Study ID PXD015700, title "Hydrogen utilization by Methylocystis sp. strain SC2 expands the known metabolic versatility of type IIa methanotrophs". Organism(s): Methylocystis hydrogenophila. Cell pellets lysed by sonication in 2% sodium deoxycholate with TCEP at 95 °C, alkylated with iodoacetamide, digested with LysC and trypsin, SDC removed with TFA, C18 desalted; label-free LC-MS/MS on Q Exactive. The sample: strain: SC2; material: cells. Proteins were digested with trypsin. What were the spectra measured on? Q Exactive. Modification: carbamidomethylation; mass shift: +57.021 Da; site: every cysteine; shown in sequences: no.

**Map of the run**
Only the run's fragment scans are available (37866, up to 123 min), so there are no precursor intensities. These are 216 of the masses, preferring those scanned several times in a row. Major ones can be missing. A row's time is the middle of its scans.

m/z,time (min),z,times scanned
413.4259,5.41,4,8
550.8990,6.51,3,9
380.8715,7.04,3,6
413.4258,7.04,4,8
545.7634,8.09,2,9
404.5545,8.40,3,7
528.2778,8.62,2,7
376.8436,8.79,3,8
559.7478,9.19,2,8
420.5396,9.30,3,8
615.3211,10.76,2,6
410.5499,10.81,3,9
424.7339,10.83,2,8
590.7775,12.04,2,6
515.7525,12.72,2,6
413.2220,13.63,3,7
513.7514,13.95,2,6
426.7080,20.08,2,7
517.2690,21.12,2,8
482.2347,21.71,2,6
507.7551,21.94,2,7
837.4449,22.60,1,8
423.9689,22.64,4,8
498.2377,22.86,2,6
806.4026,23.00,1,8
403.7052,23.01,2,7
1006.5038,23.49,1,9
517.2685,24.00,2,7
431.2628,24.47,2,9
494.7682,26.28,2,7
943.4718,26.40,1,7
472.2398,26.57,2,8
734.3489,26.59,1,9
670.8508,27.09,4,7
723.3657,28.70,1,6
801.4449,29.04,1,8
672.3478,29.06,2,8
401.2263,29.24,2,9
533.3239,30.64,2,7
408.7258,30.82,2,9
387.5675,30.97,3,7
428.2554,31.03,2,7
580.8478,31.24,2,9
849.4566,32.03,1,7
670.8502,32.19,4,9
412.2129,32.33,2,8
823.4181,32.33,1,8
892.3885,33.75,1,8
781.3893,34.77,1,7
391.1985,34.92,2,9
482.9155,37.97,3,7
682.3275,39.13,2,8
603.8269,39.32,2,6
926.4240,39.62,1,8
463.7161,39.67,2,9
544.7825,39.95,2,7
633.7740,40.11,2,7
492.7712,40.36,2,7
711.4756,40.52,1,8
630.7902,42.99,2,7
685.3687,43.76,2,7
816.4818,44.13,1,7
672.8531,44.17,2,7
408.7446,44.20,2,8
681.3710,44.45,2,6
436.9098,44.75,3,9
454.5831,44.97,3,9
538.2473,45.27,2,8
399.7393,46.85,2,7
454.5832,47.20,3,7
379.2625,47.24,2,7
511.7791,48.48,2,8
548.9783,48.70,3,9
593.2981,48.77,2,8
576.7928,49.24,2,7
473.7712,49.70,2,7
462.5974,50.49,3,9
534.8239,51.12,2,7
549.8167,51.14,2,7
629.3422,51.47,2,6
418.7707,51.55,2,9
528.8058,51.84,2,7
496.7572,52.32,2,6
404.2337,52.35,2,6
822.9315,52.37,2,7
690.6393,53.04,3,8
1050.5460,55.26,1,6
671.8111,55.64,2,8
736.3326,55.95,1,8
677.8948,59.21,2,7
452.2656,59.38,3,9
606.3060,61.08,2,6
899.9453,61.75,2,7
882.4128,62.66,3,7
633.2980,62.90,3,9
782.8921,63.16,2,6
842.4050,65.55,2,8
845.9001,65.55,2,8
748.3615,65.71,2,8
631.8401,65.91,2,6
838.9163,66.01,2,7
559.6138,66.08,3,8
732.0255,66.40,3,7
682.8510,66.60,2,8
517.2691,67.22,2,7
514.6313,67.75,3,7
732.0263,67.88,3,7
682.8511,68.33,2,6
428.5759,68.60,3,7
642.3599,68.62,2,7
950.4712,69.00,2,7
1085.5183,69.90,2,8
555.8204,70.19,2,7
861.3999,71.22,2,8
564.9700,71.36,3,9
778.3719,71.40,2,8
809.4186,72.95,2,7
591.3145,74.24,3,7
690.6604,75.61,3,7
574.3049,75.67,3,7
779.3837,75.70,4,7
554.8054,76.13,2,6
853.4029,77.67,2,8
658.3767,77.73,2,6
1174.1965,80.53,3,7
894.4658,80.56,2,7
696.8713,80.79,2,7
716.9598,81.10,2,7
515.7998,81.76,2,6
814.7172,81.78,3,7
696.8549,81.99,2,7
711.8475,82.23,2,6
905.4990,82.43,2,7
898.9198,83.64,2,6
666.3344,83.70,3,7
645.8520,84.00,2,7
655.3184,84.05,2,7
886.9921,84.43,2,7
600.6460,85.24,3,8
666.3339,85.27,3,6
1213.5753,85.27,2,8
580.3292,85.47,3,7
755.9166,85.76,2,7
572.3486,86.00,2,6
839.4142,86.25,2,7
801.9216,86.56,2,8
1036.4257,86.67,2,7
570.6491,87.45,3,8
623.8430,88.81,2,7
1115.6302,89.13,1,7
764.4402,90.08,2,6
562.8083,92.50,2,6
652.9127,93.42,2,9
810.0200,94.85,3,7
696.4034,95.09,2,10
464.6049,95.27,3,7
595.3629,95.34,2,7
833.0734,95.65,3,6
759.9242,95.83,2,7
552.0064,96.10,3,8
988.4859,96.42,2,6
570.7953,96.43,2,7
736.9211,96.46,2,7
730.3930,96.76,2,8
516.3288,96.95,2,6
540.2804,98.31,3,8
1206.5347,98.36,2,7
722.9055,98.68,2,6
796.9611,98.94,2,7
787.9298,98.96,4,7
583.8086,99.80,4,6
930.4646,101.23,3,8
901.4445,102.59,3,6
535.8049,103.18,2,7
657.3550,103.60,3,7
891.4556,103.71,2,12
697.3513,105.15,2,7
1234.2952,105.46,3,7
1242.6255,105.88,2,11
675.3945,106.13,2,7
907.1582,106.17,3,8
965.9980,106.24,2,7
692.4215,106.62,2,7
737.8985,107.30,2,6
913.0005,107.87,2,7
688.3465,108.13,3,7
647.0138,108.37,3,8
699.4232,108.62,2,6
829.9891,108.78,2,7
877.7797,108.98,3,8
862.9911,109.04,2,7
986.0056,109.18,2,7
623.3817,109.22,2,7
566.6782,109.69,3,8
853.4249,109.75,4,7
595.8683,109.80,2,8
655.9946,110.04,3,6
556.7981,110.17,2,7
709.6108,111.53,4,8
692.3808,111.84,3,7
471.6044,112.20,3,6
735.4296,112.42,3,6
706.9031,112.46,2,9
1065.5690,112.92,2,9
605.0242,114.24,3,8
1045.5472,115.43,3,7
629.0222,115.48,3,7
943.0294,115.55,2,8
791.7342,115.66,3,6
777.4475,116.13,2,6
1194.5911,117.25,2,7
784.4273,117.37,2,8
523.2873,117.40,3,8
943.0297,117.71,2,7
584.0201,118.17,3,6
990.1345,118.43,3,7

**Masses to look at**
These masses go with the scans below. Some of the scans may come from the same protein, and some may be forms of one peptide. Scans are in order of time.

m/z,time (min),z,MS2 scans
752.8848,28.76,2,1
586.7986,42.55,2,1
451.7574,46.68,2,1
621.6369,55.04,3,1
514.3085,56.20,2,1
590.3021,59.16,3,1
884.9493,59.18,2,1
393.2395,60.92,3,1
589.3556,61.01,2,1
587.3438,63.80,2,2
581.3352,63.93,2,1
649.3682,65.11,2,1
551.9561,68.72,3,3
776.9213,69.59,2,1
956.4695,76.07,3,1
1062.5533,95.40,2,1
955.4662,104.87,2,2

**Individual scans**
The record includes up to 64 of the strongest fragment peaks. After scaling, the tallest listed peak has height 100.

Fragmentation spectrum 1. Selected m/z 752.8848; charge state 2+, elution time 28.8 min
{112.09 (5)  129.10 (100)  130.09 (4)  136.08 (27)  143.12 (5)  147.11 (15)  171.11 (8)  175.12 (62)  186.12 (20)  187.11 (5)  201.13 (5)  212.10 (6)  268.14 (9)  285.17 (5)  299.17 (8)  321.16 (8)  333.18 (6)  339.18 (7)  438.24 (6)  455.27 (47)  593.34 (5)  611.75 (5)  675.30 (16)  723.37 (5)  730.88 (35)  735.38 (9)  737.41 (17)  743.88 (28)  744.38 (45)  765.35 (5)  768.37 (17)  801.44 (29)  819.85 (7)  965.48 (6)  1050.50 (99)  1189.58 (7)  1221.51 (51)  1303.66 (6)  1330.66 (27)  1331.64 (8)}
Ion assignments:
* 175.12 = y1
* 768.37 = y6
* 1050.50 = y9
* 171.11 = b2
* 299.17 = b3
* 455.27 = b4
* 737.41 = b7
* 965.48 = b9
* 1330.66 = b12
* 321.16 = y2-NH3
* 1189.58 = y10-NH3
* 438.24 = b4-NH3
* 143.12 = a2
* 743.88 = precursor-H2O++
* 744.38 = precursor-NH3++
* 212.10 = internal PN
* 112.09 = imm. R-NH3
* 136.08 = imm. Y
Sequences that fit: {"VAQRPNAPMTTYR": "98%"}

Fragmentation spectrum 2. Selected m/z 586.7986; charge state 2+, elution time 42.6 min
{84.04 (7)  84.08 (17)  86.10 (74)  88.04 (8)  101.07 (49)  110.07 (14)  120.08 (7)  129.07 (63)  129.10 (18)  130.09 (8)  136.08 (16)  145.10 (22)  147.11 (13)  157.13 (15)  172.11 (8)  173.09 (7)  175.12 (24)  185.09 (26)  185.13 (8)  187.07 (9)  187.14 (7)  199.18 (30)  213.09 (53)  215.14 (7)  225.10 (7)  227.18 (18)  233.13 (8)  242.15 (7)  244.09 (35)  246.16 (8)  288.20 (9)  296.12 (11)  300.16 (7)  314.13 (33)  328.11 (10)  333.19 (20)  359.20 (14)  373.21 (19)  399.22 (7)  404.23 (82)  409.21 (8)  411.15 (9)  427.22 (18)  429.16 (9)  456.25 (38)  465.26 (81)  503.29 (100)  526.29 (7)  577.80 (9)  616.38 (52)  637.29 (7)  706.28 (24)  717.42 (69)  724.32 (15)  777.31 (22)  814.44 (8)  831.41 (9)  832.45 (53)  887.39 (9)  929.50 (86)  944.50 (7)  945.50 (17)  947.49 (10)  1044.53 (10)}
Ion assignments:
* 175.12 = y1
* 246.16 = y2
* 333.19 = y3
* 404.23 = y4
* 503.29 = y5
* 616.38 = y6
* 717.42 = y7
* 832.45 = y8
* 929.50 = y9
* 465.26 = y9++
* 1044.53 = y10
* 129.07 = b2
* 244.09 = b3
* 814.44 = y8-H2O
* 456.25 = y9-H2O++
* 101.07 = a2
* 577.80 = precursor-H2O++
* 185.09 = internal DP-CO
* 187.07 = internal AD
* 187.14 = internal TL-CO
* 213.09 = internal DP
* 215.14 = internal TL
* 296.12 = internal PDT-H2O
* 314.13 = internal PDT
* 328.11 = internal DPD
* 427.22 = internal PDTL
* 429.16 = internal DPDT
* 526.29 = internal PDTLV
* 86.10 = imm. L/I
* 88.04 = imm. D
Sequences that fit: {"GADPDTLVASAR": "99%"}

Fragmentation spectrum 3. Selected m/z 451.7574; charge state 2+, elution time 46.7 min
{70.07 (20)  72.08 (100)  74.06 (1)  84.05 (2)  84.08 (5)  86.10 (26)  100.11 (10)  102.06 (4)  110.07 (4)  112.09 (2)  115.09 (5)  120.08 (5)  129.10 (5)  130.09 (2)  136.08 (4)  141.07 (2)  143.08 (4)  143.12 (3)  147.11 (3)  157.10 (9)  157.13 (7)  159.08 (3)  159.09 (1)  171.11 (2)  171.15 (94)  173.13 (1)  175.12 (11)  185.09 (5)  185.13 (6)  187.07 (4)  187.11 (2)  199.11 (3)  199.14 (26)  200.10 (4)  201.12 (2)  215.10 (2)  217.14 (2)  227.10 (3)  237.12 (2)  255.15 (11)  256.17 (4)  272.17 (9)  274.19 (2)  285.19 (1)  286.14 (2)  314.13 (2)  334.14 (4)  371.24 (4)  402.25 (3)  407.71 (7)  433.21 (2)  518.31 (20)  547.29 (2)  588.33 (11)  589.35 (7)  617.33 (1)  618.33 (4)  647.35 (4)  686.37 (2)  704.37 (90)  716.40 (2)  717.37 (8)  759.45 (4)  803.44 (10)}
Ion assignments: nothing assigned
Sequences that fit: unidentified

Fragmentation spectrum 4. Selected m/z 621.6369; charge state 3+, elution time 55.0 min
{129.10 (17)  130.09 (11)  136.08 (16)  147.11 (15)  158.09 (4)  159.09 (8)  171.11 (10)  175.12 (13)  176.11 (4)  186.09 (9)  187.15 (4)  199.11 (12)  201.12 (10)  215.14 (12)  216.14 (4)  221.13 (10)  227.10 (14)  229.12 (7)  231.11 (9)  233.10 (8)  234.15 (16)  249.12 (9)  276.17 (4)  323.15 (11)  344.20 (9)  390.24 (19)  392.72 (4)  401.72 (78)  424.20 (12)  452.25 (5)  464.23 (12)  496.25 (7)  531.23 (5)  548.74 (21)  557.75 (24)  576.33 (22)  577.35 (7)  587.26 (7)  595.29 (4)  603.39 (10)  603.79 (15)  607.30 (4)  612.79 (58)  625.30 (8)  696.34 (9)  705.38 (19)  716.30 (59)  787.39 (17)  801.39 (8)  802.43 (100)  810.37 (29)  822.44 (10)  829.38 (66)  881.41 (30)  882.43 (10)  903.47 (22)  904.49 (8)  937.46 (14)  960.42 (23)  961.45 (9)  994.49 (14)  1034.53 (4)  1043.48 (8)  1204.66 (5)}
Ion assignments:
* 147.11 = y1
* 234.15 = y2
* 390.24 = y4
* 576.33 = y6
* 705.38 = y7
* 802.43 = y8
* 401.72 = y8++
* 903.47 = y9
* 452.25 = y9++
* 1034.53 = y10
* 186.09 = b2
* 323.15 = b3
* 424.20 = b4
* 587.26 = b5
* 716.30 = b6
* 829.38 = b7
* 960.42 = b8
* 129.10 = y1-H2O
* 130.09 = y1-NH3
* 216.14 = y2-H2O
* 392.72 = y8-H2O++
* 1043.48 = b9-H2O
* 158.09 = a2
* 801.39 = a7
* 171.11 = internal TP-CO
* 199.11 = internal TP
* 227.10 = internal PE
* 233.10 = internal MT
* 136.08 = imm. Y
Sequences that fit: {"NAHTYEIMTPESVGVSK": "99%"}

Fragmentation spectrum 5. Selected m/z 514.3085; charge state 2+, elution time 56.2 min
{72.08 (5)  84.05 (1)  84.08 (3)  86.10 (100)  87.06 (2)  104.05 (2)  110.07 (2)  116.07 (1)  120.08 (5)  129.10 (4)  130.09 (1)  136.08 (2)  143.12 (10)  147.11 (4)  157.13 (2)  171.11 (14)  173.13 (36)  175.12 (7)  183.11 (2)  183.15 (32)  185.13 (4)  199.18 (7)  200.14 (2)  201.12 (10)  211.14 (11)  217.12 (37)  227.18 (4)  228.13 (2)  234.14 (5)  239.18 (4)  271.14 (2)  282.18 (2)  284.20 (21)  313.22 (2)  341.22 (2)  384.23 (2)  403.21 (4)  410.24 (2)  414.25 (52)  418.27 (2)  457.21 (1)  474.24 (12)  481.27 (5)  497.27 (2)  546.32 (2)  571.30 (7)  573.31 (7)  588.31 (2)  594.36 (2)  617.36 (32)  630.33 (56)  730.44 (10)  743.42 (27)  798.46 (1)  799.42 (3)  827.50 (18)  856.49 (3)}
Ion assignments:
* 147.11 = y1
* 234.14 = y2
* 418.27 = y4
* 546.32 = y5
* 617.36 = y6
* 730.44 = y7
* 827.50 = y8
* 414.25 = y8++
* 201.12 = b2
* 129.10 = y1-H2O
* 130.09 = y1-NH3
* 217.12 = y2-NH3
* 183.11 = b2-H2O
* 173.13 = a2
* 157.13 = internal IA-CO
* 183.15 = internal IP-CO
* 185.13 = internal IA
* 211.14 = internal IP
* 271.14 = internal AQA
* 282.18 = internal PIA
* 384.23 = internal IAQA
* 410.24 = internal PIAQ
* 481.27 = internal PIAQA
* 594.36 = internal PIAQAI
* 84.05 = imm. Q-NH3
* 84.08 = imm. K-NH3
* 86.10 = imm. L/I
Sequences that fit: {"SIPIAQAISK": "99%"}

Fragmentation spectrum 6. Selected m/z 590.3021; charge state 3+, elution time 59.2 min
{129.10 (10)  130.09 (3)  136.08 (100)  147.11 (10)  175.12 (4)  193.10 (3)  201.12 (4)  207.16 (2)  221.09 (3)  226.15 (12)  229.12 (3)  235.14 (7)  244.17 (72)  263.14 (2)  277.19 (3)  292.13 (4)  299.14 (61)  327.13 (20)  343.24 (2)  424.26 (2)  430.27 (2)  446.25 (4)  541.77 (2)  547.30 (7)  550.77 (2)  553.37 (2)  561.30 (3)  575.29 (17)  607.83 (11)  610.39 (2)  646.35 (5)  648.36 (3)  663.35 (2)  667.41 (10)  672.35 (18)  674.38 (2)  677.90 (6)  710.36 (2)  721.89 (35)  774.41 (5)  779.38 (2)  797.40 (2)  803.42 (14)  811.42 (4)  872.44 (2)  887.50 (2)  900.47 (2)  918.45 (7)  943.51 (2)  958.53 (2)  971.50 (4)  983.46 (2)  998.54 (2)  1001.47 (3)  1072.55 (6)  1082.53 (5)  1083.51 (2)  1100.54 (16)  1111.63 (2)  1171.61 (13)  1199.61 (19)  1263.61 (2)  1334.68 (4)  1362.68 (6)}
Ion assignments:
* 147.11 = y1
* 244.17 = y2
* 343.24 = y3
* 430.27 = y4
* 607.83 = y11++
* 672.35 = y12++
* 721.89 = y13++
* 327.13 = b2
* 129.10 = y1-H2O
* 130.09 = y1-NH3
* 226.15 = y2-H2O
* 663.35 = y12-H2O++
* 299.14 = a2
* 201.12 = internal LS
* 229.12 = internal VE
* 136.08 = imm. Y
Sequences that fit: {"YYVEGTRPEMLSVPK": "98%"}
Likely co-fragmented peptide: VYDELSALDR (2+, m/z 590.79): y1 175.12, b2 263.14, y5 561.30, y6 674.38, y7 803.42, y8 918.45

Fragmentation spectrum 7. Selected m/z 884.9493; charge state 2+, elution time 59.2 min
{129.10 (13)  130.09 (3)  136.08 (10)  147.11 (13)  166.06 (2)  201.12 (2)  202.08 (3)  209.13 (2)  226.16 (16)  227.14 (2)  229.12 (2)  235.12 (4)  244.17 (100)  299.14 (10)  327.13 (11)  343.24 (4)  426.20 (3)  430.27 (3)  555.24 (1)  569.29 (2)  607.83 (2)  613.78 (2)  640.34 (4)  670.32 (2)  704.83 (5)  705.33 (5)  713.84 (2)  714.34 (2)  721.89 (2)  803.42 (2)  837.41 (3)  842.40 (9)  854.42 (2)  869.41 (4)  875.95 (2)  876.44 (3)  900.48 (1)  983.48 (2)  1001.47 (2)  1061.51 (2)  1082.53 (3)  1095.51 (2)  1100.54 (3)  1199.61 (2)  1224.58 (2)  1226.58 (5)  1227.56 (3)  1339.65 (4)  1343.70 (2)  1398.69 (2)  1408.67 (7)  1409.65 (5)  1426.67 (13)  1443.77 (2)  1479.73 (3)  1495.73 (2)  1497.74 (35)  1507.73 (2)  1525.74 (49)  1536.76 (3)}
The same neutral mass as scan 6, at another charge and at about the same time. The peaks in common include that scan's b2, y1, y2, y3, y4, y11++ and y13++.
Ion assignments:
* 147.11 = y1
* 244.17 = y2
* 343.24 = y3
* 430.27 = y4
* 900.48 = y8
* 607.83 = y11++
* 1343.70 = y12
* 721.89 = y13++
* 327.13 = b2
* 426.20 = b3
* 555.24 = b4
* 869.41 = b7
* 1095.51 = b9
* 613.78 = b10++
* 670.32 = b11++
* 1426.67 = b12
* 713.84 = b12++
* 1525.74 = b13
* 129.10 = y1-H2O
* 130.09 = y1-NH3
* 226.16 = y2-H2O
* 227.14 = y2-NH3
* 1409.65 = b12-NH3
* 704.83 = b12-H2O++
* 1507.73 = b13-H2O
* 299.14 = a2
* 1497.74 = a13
* 875.95 = precursor-H2O++
* 876.44 = precursor-NH3++
* 201.12 = internal LS
* 229.12 = internal VE
* 136.08 = imm. Y
* 705.33 = b12-H2O++ isotope
* 714.34 = b12++ isotope
Sequences that fit: {"YYVEGTRPEMLSVPK": "99%"}

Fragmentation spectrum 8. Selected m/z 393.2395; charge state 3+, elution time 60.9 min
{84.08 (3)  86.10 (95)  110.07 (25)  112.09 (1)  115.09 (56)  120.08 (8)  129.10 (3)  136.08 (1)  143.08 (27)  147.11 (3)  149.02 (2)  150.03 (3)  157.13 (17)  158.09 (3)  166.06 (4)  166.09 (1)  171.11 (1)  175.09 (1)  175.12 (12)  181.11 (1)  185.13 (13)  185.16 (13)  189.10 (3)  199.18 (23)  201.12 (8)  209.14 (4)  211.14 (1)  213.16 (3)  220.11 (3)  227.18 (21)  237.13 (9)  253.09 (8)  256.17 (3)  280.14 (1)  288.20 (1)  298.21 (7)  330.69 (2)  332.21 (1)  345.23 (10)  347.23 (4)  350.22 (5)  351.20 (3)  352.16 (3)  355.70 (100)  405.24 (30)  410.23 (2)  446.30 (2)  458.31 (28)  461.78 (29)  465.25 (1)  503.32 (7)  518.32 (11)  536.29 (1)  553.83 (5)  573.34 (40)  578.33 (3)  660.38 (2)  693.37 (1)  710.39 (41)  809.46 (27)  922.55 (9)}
Ion assignments:
* 175.12 = y1
* 288.20 = y2
* 345.23 = y3
* 458.31 = y4
* 573.34 = y5
* 710.39 = y6
* 355.70 = y6++
* 809.46 = y7
* 405.24 = y7++
* 922.55 = y8
* 461.78 = y8++
* 518.32 = y9++
* 553.83 = y10++
* 143.08 = b2
* 256.17 = b3
* 158.09 = y1-NH3
* 693.37 = y6-NH3
* 115.09 = a2
* 157.13 = internal AI-CO
* 171.11 = internal IG
* 185.13 = internal AI
* 185.16 = internal LV-CO
* 199.18 = internal IL-CO
* 209.14 = internal VH-CO
* 213.16 = internal LV
* 227.18 = internal IL
* 237.13 = internal VH
* 253.09 = internal HD
* 298.21 = internal AIL
* 350.22 = internal LVH
* 352.16 = internal VHD
* 465.25 = internal LVHD
* 86.10 = imm. L/I
* 110.07 = imm. H
* 112.09 = imm. R-NH3
Sequences that fit: {"AAILVHDIGLR": "99%"}

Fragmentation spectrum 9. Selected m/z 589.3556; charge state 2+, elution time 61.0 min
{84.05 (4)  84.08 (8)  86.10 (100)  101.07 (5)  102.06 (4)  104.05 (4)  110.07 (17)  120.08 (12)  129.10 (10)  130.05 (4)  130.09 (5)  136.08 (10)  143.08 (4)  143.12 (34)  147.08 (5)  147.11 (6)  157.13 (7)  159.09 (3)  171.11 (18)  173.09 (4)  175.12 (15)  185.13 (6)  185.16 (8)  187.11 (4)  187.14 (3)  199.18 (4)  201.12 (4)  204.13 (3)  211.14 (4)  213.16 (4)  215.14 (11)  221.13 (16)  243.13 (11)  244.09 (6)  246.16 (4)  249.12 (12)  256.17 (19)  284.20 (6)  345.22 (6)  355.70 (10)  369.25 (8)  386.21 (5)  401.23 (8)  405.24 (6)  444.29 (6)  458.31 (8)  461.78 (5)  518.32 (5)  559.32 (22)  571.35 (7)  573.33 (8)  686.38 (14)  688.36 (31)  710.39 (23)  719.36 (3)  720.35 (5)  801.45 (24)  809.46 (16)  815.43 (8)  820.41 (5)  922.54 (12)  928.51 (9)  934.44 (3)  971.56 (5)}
Same neutral mass as scan 8, in a different charge state and at about the same time. Shared peaks include scan 8's y5, y6, y6++, y7, y7++, y8, y8++ and y9++.
Ion assignments:
* 175.12 = y1
* 345.22 = y3
* 458.31 = y4
* 573.33 = y5
* 710.39 = y6
* 355.70 = y6++
* 809.46 = y7
* 405.24 = y7++
* 922.54 = y8
* 461.78 = y8++
* 518.32 = y9++
* 143.08 = b2
* 256.17 = b3
* 369.25 = b4
* 284.20 = internal IGL
* 86.10 = imm. L/I
* 110.07 = imm. H
Sequences that fit: {"AAILVHDIGLR": "99%"}

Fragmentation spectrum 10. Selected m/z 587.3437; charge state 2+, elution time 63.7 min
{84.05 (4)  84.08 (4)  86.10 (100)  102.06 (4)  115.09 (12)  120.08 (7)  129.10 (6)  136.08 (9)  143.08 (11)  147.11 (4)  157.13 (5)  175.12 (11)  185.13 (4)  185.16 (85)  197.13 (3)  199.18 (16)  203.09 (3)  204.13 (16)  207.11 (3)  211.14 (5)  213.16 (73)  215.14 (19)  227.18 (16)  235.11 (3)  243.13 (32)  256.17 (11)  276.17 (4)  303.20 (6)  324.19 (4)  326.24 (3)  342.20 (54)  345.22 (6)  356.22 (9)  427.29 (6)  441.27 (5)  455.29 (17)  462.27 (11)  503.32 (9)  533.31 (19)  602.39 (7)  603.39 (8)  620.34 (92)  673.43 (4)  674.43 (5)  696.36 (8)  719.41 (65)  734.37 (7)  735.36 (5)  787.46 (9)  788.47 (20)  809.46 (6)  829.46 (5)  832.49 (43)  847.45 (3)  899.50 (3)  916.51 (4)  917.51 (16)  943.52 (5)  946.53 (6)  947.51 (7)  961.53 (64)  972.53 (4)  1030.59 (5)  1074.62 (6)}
Ion assignments:
* 175.12 = y1
* 276.17 = y2
* 462.27 = y4
* 620.34 = y6
* 719.41 = y7
* 832.49 = y8
* 961.53 = y9
* 1074.62 = y10
* 213.16 = b2
* 342.20 = b3
* 455.29 = b4
* 943.52 = y9-H2O
* 324.19 = b3-H2O
* 185.16 = a2
* 427.29 = a4
* 215.14 = internal LE-CO
* 243.13 = internal LE
* 356.22 = internal LEL
* 84.05 = imm. E-H2O
* 86.10 = imm. L/I
* 102.06 = imm. E
Sequences that fit: {"VLELVASSVTR": "95%"}

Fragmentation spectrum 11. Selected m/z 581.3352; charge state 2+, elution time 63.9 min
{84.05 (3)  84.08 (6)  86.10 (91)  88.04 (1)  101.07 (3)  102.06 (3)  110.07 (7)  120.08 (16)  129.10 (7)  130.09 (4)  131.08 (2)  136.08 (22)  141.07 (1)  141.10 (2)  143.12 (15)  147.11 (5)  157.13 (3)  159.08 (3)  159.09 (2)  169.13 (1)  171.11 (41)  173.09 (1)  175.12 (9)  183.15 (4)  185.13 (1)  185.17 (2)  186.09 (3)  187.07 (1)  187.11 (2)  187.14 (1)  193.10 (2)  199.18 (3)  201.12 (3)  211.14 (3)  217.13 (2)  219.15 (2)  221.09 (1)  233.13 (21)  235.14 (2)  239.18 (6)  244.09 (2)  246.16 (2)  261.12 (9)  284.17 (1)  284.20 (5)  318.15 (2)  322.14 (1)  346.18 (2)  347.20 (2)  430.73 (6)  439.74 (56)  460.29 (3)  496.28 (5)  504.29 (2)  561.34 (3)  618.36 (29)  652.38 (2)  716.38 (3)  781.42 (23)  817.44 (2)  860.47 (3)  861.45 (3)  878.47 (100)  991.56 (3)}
Ion assignments:
* 175.12 = y1
* 246.16 = y2
* 347.20 = y3
* 460.29 = y4
* 561.34 = y5
* 618.36 = y6
* 781.42 = y7
* 878.47 = y8
* 439.74 = y8++
* 991.56 = y9
* 496.28 = y9++
* 171.11 = b2
* 284.20 = b3
* 860.47 = y8-H2O
* 861.45 = y8-NH3
* 430.73 = y8-H2O++
* 143.12 = a2
* 131.08 = internal GT-CO
* 141.07 = internal GT-H2O
* 157.13 = internal AI-CO
* 159.08 = internal GT
* 173.09 = internal TA
* 183.15 = internal IP-CO
* 185.13 = internal AI
* 193.10 = internal YG-CO
* 211.14 = internal IP
* 221.09 = internal YG
* 233.13 = internal PY-CO
* 261.12 = internal PY
* 318.15 = internal PYG
* 322.14 = internal YGT
* 86.10 = imm. L/I
* 136.08 = imm. Y
Sequences that fit: {"VAIPYGTLTAR": "99%"}

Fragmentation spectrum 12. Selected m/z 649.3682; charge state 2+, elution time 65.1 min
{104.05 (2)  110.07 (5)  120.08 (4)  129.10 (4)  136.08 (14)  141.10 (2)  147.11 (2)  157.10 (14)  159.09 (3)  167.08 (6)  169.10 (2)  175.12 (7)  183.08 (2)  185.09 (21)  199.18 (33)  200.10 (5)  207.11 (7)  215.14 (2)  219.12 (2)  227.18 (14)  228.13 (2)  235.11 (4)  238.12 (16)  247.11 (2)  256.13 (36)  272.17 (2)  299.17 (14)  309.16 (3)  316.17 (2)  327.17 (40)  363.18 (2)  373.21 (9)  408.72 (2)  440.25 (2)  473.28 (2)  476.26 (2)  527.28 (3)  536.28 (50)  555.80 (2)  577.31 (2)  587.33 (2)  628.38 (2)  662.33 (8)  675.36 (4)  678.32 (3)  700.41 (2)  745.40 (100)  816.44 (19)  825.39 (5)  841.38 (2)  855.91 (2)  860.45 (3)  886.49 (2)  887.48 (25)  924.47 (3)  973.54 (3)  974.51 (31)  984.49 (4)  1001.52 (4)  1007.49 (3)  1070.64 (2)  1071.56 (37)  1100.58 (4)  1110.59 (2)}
Ion assignments:
* 175.12 = y1
* 363.18 = y3
* 476.26 = y4
* 577.31 = y5
* 745.40 = y7
* 373.21 = y7++
* 816.44 = y8
* 408.72 = y8++
* 887.48 = y9
* 974.51 = y10
* 1071.56 = y11
* 536.28 = y11++
* 227.18 = b2
* 316.17 = y6-NH3++
* 527.28 = y11-H2O++
* 199.18 = a2
* 141.10 = internal AP-CO
* 157.10 = internal PS-CO
* 167.08 = internal PS-H2O
* 169.10 = internal AP
* 185.09 = internal PS
* 215.14 = internal TL
* 238.12 = internal PSA-H2O
* 256.13 = internal PSA
* 327.17 = internal PSAA
* 440.25 = internal PATLG
* 104.05 = imm. M
Sequences that fit: {"LIPSAAPATLGMR": "99%"}

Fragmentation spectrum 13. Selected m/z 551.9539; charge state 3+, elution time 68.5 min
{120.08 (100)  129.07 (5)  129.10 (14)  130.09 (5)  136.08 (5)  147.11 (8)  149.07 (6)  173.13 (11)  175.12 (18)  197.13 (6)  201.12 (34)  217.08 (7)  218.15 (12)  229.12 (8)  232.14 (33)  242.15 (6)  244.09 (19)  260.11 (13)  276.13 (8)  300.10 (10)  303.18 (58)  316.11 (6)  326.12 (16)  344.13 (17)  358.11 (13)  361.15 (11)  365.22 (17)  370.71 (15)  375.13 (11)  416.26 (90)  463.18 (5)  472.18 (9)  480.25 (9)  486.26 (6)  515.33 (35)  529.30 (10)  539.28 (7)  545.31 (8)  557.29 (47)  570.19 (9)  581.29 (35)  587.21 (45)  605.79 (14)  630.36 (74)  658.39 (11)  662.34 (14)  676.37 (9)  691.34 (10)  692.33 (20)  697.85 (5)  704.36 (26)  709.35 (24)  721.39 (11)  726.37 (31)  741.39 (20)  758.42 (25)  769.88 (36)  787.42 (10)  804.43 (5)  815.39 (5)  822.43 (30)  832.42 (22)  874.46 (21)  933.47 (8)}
Ion assignments:
* 175.12 = y1
* 605.79 = y9++
* 662.34 = y10++
* 697.85 = y11++
* 726.37 = y12++
* 769.88 = y13++
* 201.12 = b2
* 173.13 = a2
* 242.15 = internal GAL
* 120.08 = imm. F
Sequences that fit: {"LSGALTEEEFRPFR selected as M+2": "90%"}

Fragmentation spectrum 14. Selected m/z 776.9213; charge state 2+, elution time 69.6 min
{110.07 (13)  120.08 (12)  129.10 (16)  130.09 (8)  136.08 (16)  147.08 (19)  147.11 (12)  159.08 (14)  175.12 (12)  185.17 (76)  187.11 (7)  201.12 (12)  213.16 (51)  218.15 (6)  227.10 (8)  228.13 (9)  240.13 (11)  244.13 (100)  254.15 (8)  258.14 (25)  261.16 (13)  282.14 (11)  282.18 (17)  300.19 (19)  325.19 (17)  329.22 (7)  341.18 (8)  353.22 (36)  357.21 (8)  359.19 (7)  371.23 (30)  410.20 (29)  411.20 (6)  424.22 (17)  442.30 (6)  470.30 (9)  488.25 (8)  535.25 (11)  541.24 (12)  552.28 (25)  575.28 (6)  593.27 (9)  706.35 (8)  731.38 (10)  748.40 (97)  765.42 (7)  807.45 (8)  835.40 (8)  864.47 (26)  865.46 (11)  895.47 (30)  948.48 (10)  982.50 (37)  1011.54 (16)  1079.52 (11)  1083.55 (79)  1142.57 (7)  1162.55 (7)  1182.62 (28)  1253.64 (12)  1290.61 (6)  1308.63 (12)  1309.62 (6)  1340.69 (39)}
Ion assignments:
* 147.11 = y1
* 261.16 = y2
* 424.22 = y3
* 552.28 = y4
* 748.40 = y6
* 895.47 = y7
* 982.50 = y8
* 1083.55 = y9
* 1182.62 = y10
* 1253.64 = y11
* 1340.69 = y12
* 213.16 = b2
* 300.19 = b3
* 371.23 = b4
* 470.30 = b5
* 129.10 = y1-H2O
* 130.09 = y1-NH3
* 244.13 = y2-NH3
* 535.25 = y4-NH3
* 731.38 = y6-NH3
* 282.18 = b3-H2O
* 353.22 = b4-H2O
* 185.17 = a2
* 442.30 = a5
* 159.08 = internal SA
* 187.11 = internal VS
* 201.12 = internal VT
* 228.13 = internal VQ
* 240.13 = internal VSA-H2O
* 258.14 = internal VSA
* 325.19 = internal PVQ
* 357.21 = internal VSAV
* 359.19 = internal SAVT
* 488.25 = internal PVQY
* 120.08 = imm. F
* 136.08 = imm. Y
Sequences that fit: {"LVSAVTSFPVQYNK": "99%"}
Likely co-fragmented peptide: SPDGHVLELMTQPQ (2+, m/z 776.38): y1 147.08, b6 593.27, b7 706.35, b8 835.40, b9 948.48, b10 1079.52, b12 1308.63

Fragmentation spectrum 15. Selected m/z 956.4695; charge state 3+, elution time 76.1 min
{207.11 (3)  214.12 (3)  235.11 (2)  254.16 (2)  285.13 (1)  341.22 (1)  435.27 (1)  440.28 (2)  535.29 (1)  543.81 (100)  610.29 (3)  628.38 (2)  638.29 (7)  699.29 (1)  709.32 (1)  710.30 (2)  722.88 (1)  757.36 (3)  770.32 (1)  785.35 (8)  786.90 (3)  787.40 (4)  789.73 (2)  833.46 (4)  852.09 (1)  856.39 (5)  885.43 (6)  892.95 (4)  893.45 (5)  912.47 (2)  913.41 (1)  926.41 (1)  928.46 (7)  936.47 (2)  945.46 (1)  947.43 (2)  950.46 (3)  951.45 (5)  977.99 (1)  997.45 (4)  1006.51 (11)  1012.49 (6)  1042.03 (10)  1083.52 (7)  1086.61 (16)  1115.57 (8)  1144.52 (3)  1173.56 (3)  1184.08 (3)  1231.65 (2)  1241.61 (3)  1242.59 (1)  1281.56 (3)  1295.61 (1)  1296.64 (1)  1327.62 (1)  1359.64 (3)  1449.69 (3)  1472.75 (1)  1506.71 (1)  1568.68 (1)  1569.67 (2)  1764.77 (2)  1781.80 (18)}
Ion assignments:
* 435.27 = y3
* 833.46 = y7
* 1086.61 = y9
* 543.81 = y9++
* 786.90 = y13++
* 892.95 = y15++
* 928.46 = y16++
* 977.99 = y17++
* 1006.51 = y18++
* 1042.03 = y19++
* 1115.57 = y20++
* 1184.08 = y21++
* 1241.61 = y22++
* 1327.62 = y24++
* 885.43 = y24+++
* 214.12 = b2
* 638.29 = b6
* 785.35 = b7
* 856.39 = b8
* 913.41 = b9
* 1012.49 = b10
* 1083.52 = b11
* 1295.61 = b13
* 1781.80 = b17
* 535.29 = y9-NH3++
* 1764.77 = b17-NH3
* 610.29 = a6
* 757.36 = a7
* 950.46 = precursor-H2O+++
* 254.16 = internal PR
* 285.13 = internal HF
* 699.29 = internal PDEIED
* 787.40 = y13++ isotope
* 893.45 = y15++ isotope
Sequences that fit: {"NVTADHFAGVAPDEIEDPRPTAEFLR": "99%"}

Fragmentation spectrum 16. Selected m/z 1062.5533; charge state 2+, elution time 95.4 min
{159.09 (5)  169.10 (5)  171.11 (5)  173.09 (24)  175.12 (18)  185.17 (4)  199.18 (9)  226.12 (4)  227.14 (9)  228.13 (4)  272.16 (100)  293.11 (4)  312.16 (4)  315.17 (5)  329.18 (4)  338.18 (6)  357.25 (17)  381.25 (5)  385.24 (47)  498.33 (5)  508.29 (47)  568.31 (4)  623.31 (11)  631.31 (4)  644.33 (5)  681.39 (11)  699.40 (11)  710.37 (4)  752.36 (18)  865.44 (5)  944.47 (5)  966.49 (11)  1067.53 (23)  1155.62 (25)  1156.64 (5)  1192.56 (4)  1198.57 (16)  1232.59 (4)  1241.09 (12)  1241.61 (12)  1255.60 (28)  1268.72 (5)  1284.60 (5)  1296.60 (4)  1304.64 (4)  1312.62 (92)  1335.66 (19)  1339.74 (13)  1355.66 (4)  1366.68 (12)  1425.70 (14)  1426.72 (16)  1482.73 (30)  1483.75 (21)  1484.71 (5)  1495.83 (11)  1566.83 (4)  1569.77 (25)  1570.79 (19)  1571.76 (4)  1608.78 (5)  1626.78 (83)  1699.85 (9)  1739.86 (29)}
Ion assignments:
* 175.12 = y1
* 338.18 = y2
* 508.29 = y4
* 623.31 = y5
* 752.36 = y6
* 865.44 = y7
* 966.49 = y8
* 1067.53 = y9
* 1198.57 = y10
* 1255.60 = y11
* 1312.62 = y12
* 1425.70 = y13
* 1482.73 = y14
* 1569.77 = y15
* 1626.78 = y16
* 1739.86 = y17
* 173.09 = b2
* 272.16 = b3
* 385.24 = b4
* 498.33 = b5
* 699.40 = b8
* 1608.78 = y16-H2O
* 681.39 = b8-H2O
* 357.25 = a4
* 171.11 = internal AV
* 228.13 = internal GIG
* 315.17 = internal IGSG
* 1426.72 = y13 isotope
Sequences that fit: {"TAVIIGSGIGGMTTIEDGIYR": "99%"}

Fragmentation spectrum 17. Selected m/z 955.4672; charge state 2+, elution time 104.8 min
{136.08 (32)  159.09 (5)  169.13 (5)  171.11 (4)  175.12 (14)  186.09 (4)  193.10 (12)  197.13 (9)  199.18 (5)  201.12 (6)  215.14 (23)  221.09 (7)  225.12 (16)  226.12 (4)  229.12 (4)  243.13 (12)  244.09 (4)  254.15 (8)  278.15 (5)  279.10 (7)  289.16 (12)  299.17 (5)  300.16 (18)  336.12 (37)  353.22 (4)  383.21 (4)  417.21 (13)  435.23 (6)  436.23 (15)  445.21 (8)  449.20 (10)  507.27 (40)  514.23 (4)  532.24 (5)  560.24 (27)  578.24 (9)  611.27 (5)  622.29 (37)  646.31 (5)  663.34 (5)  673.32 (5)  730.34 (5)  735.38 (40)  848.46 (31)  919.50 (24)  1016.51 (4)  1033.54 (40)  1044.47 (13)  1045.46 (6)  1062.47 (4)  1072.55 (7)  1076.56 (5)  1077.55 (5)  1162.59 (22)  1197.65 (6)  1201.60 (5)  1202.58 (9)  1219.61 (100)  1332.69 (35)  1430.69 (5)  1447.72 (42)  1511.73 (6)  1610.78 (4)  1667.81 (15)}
Ion assignments:
* 175.12 = y1
* 289.16 = y2
* 436.23 = y3
* 507.27 = y4
* 622.29 = y5
* 735.38 = y6
* 848.46 = y7
* 919.50 = y8
* 1033.54 = y9
* 1162.59 = y10
* 1219.61 = y11
* 1332.69 = y12
* 1447.72 = y13
* 1610.78 = y14
* 1667.81 = y15
* 243.13 = b2
* 300.16 = b3
* 578.24 = b5
* 1062.47 = b10
* 1016.51 = y9-NH3
* 1201.60 = y11-H2O
* 1202.58 = y11-NH3
* 1430.69 = y13-NH3
* 225.12 = b2-H2O
* 445.21 = b4-H2O
* 560.24 = b5-H2O
* 673.32 = b6-H2O
* 730.34 = b7-H2O
* 1044.47 = b10-H2O
* 1045.46 = b10-NH3
* 215.14 = a2
* 171.11 = internal LG
* 186.09 = internal NA
* 193.10 = internal GY-CO
* 201.12 = internal DL-CO
* 221.09 = internal GY
* 229.12 = internal DL
* 244.09 = internal EN
* 279.10 = internal YD
* 299.17 = internal NAL
* 336.12 = internal GYD
* 449.20 = internal LGYD
* 136.08 = imm. Y
Sequences that fit: {"ELGYDLGENALLDAFNR": "99%"}

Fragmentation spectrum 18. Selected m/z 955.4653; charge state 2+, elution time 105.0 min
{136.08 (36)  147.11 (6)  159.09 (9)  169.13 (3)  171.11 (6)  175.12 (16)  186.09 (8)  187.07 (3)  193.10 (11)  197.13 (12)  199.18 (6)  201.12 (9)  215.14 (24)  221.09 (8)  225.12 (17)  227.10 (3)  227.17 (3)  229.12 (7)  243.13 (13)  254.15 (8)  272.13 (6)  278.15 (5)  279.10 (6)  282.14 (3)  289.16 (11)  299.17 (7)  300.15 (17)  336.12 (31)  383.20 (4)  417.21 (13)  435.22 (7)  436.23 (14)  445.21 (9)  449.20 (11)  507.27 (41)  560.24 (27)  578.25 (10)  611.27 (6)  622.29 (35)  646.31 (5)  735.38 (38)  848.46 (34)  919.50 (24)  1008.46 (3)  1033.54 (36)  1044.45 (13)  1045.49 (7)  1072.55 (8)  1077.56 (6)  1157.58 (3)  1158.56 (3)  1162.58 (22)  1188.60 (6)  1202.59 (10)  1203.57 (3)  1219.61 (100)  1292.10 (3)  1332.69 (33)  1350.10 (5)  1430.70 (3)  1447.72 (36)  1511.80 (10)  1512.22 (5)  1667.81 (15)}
The same precursor as scan 17 and at about the same time. The peaks in common include that scan's y7, y8, y9, y10, y11, y12, y13 and y15.
Ion assignments:
* 175.12 = y1
* 289.16 = y2
* 436.23 = y3
* 507.27 = y4
* 622.29 = y5
* 735.38 = y6
* 848.46 = y7
* 919.50 = y8
* 1033.54 = y9
* 1162.58 = y10
* 1219.61 = y11
* 1332.69 = y12
* 1447.72 = y13
* 1667.81 = y15
* 243.13 = b2
* 300.15 = b3
* 578.25 = b5
* 272.13 = y2-NH3
* 1430.70 = y13-NH3
* 225.12 = b2-H2O
* 282.14 = b3-H2O
* 445.21 = b4-H2O
* 560.24 = b5-H2O
* 215.14 = a2
* 171.11 = internal LG
* 186.09 = internal NA
* 187.07 = internal GE
* 193.10 = internal GY-CO
* 199.18 = internal LL-CO
* 201.12 = internal DL-CO
* 221.09 = internal GY
* 227.17 = internal LL
* 229.12 = internal DL
* 279.10 = internal YD
* 299.17 = internal NAL
* 336.12 = internal GYD
* 449.20 = internal LGYD
* 136.08 = imm. Y
Sequences that fit: {"ELGYDLGENALLDAFNR": "99%"}

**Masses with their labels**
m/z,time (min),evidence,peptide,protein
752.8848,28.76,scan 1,VAQRPNAPMTTYR,Nitrite/sulfite reductase (A0ABX6EMD0)
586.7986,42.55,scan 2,GADPDTLVASAR,leuA
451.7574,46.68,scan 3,unknown,-
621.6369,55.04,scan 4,NAHTYEIMTPESVGVSK,leuA
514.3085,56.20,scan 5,SIPIAQAISK,Nitrite/sulfite reductase (A0ABX6EMD0)
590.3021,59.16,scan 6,YYVEGTRPEMLSVPK,Nodulation protein E (A0ABX6EKY9)
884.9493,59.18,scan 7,YYVEGTRPEMLSVPK,Nodulation protein E (A0ABX6EKY9)
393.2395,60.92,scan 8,AAILVHDIGLR,Nitrite/sulfite reductase (A0ABX6EMD0)
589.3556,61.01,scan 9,AAILVHDIGLR,Nitrite/sulfite reductase (A0ABX6EMD0)
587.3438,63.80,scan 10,VLELVASSVTR,a variant or close relative of leuA
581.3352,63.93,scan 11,VAIPYGTLTAR,Nitrite/sulfite reductase (A0ABX6EMD0)
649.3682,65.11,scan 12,LIPSAAPATLGMR,Nodulation protein E (A0ABX6EKY9)
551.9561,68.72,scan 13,LSGALTEEEFRPFR selected as M+2,Nitrite/sulfite reductase (A0ABX6EMD0)
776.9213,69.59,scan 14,LVSAVTSFPVQYNK,leuA
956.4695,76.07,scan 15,NVTADHFAGVAPDEIEDPRPTAEFLR,Nitrite/sulfite reductase (A0ABX6EMD0)
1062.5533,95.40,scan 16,TAVIIGSGIGGMTTIEDGIYR,Nodulation protein E (A0ABX6EKY9)
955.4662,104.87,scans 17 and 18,ELGYDLGENALLDAFNR,leuA

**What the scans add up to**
- Scans 1, 5, 8, 9, 11, 13 and 15: 6 peptides of Nitrite/sulfite reductase (F7D13_14205, A0ABX6EMD0, Methylocystis rosea). These scans cover residues 8-20, 44-57, 73-83, 142-167, 195-205 and 445-454 of its 574 residues.
- Scans 2, 4, 10, 14, 17 and 18: 5 peptides of 2-isopropylmalate synthase (leuA, A0ABX6EH97, Methylocystis rosea) or of its close relatives.
- Scans 6, 7, 12 and 16: 3 peptides of Nodulation protein E (F7D13_14135, A0ABX6EKY9, Methylocystis rosea). These scans cover residues 108-156 of its 411 residues.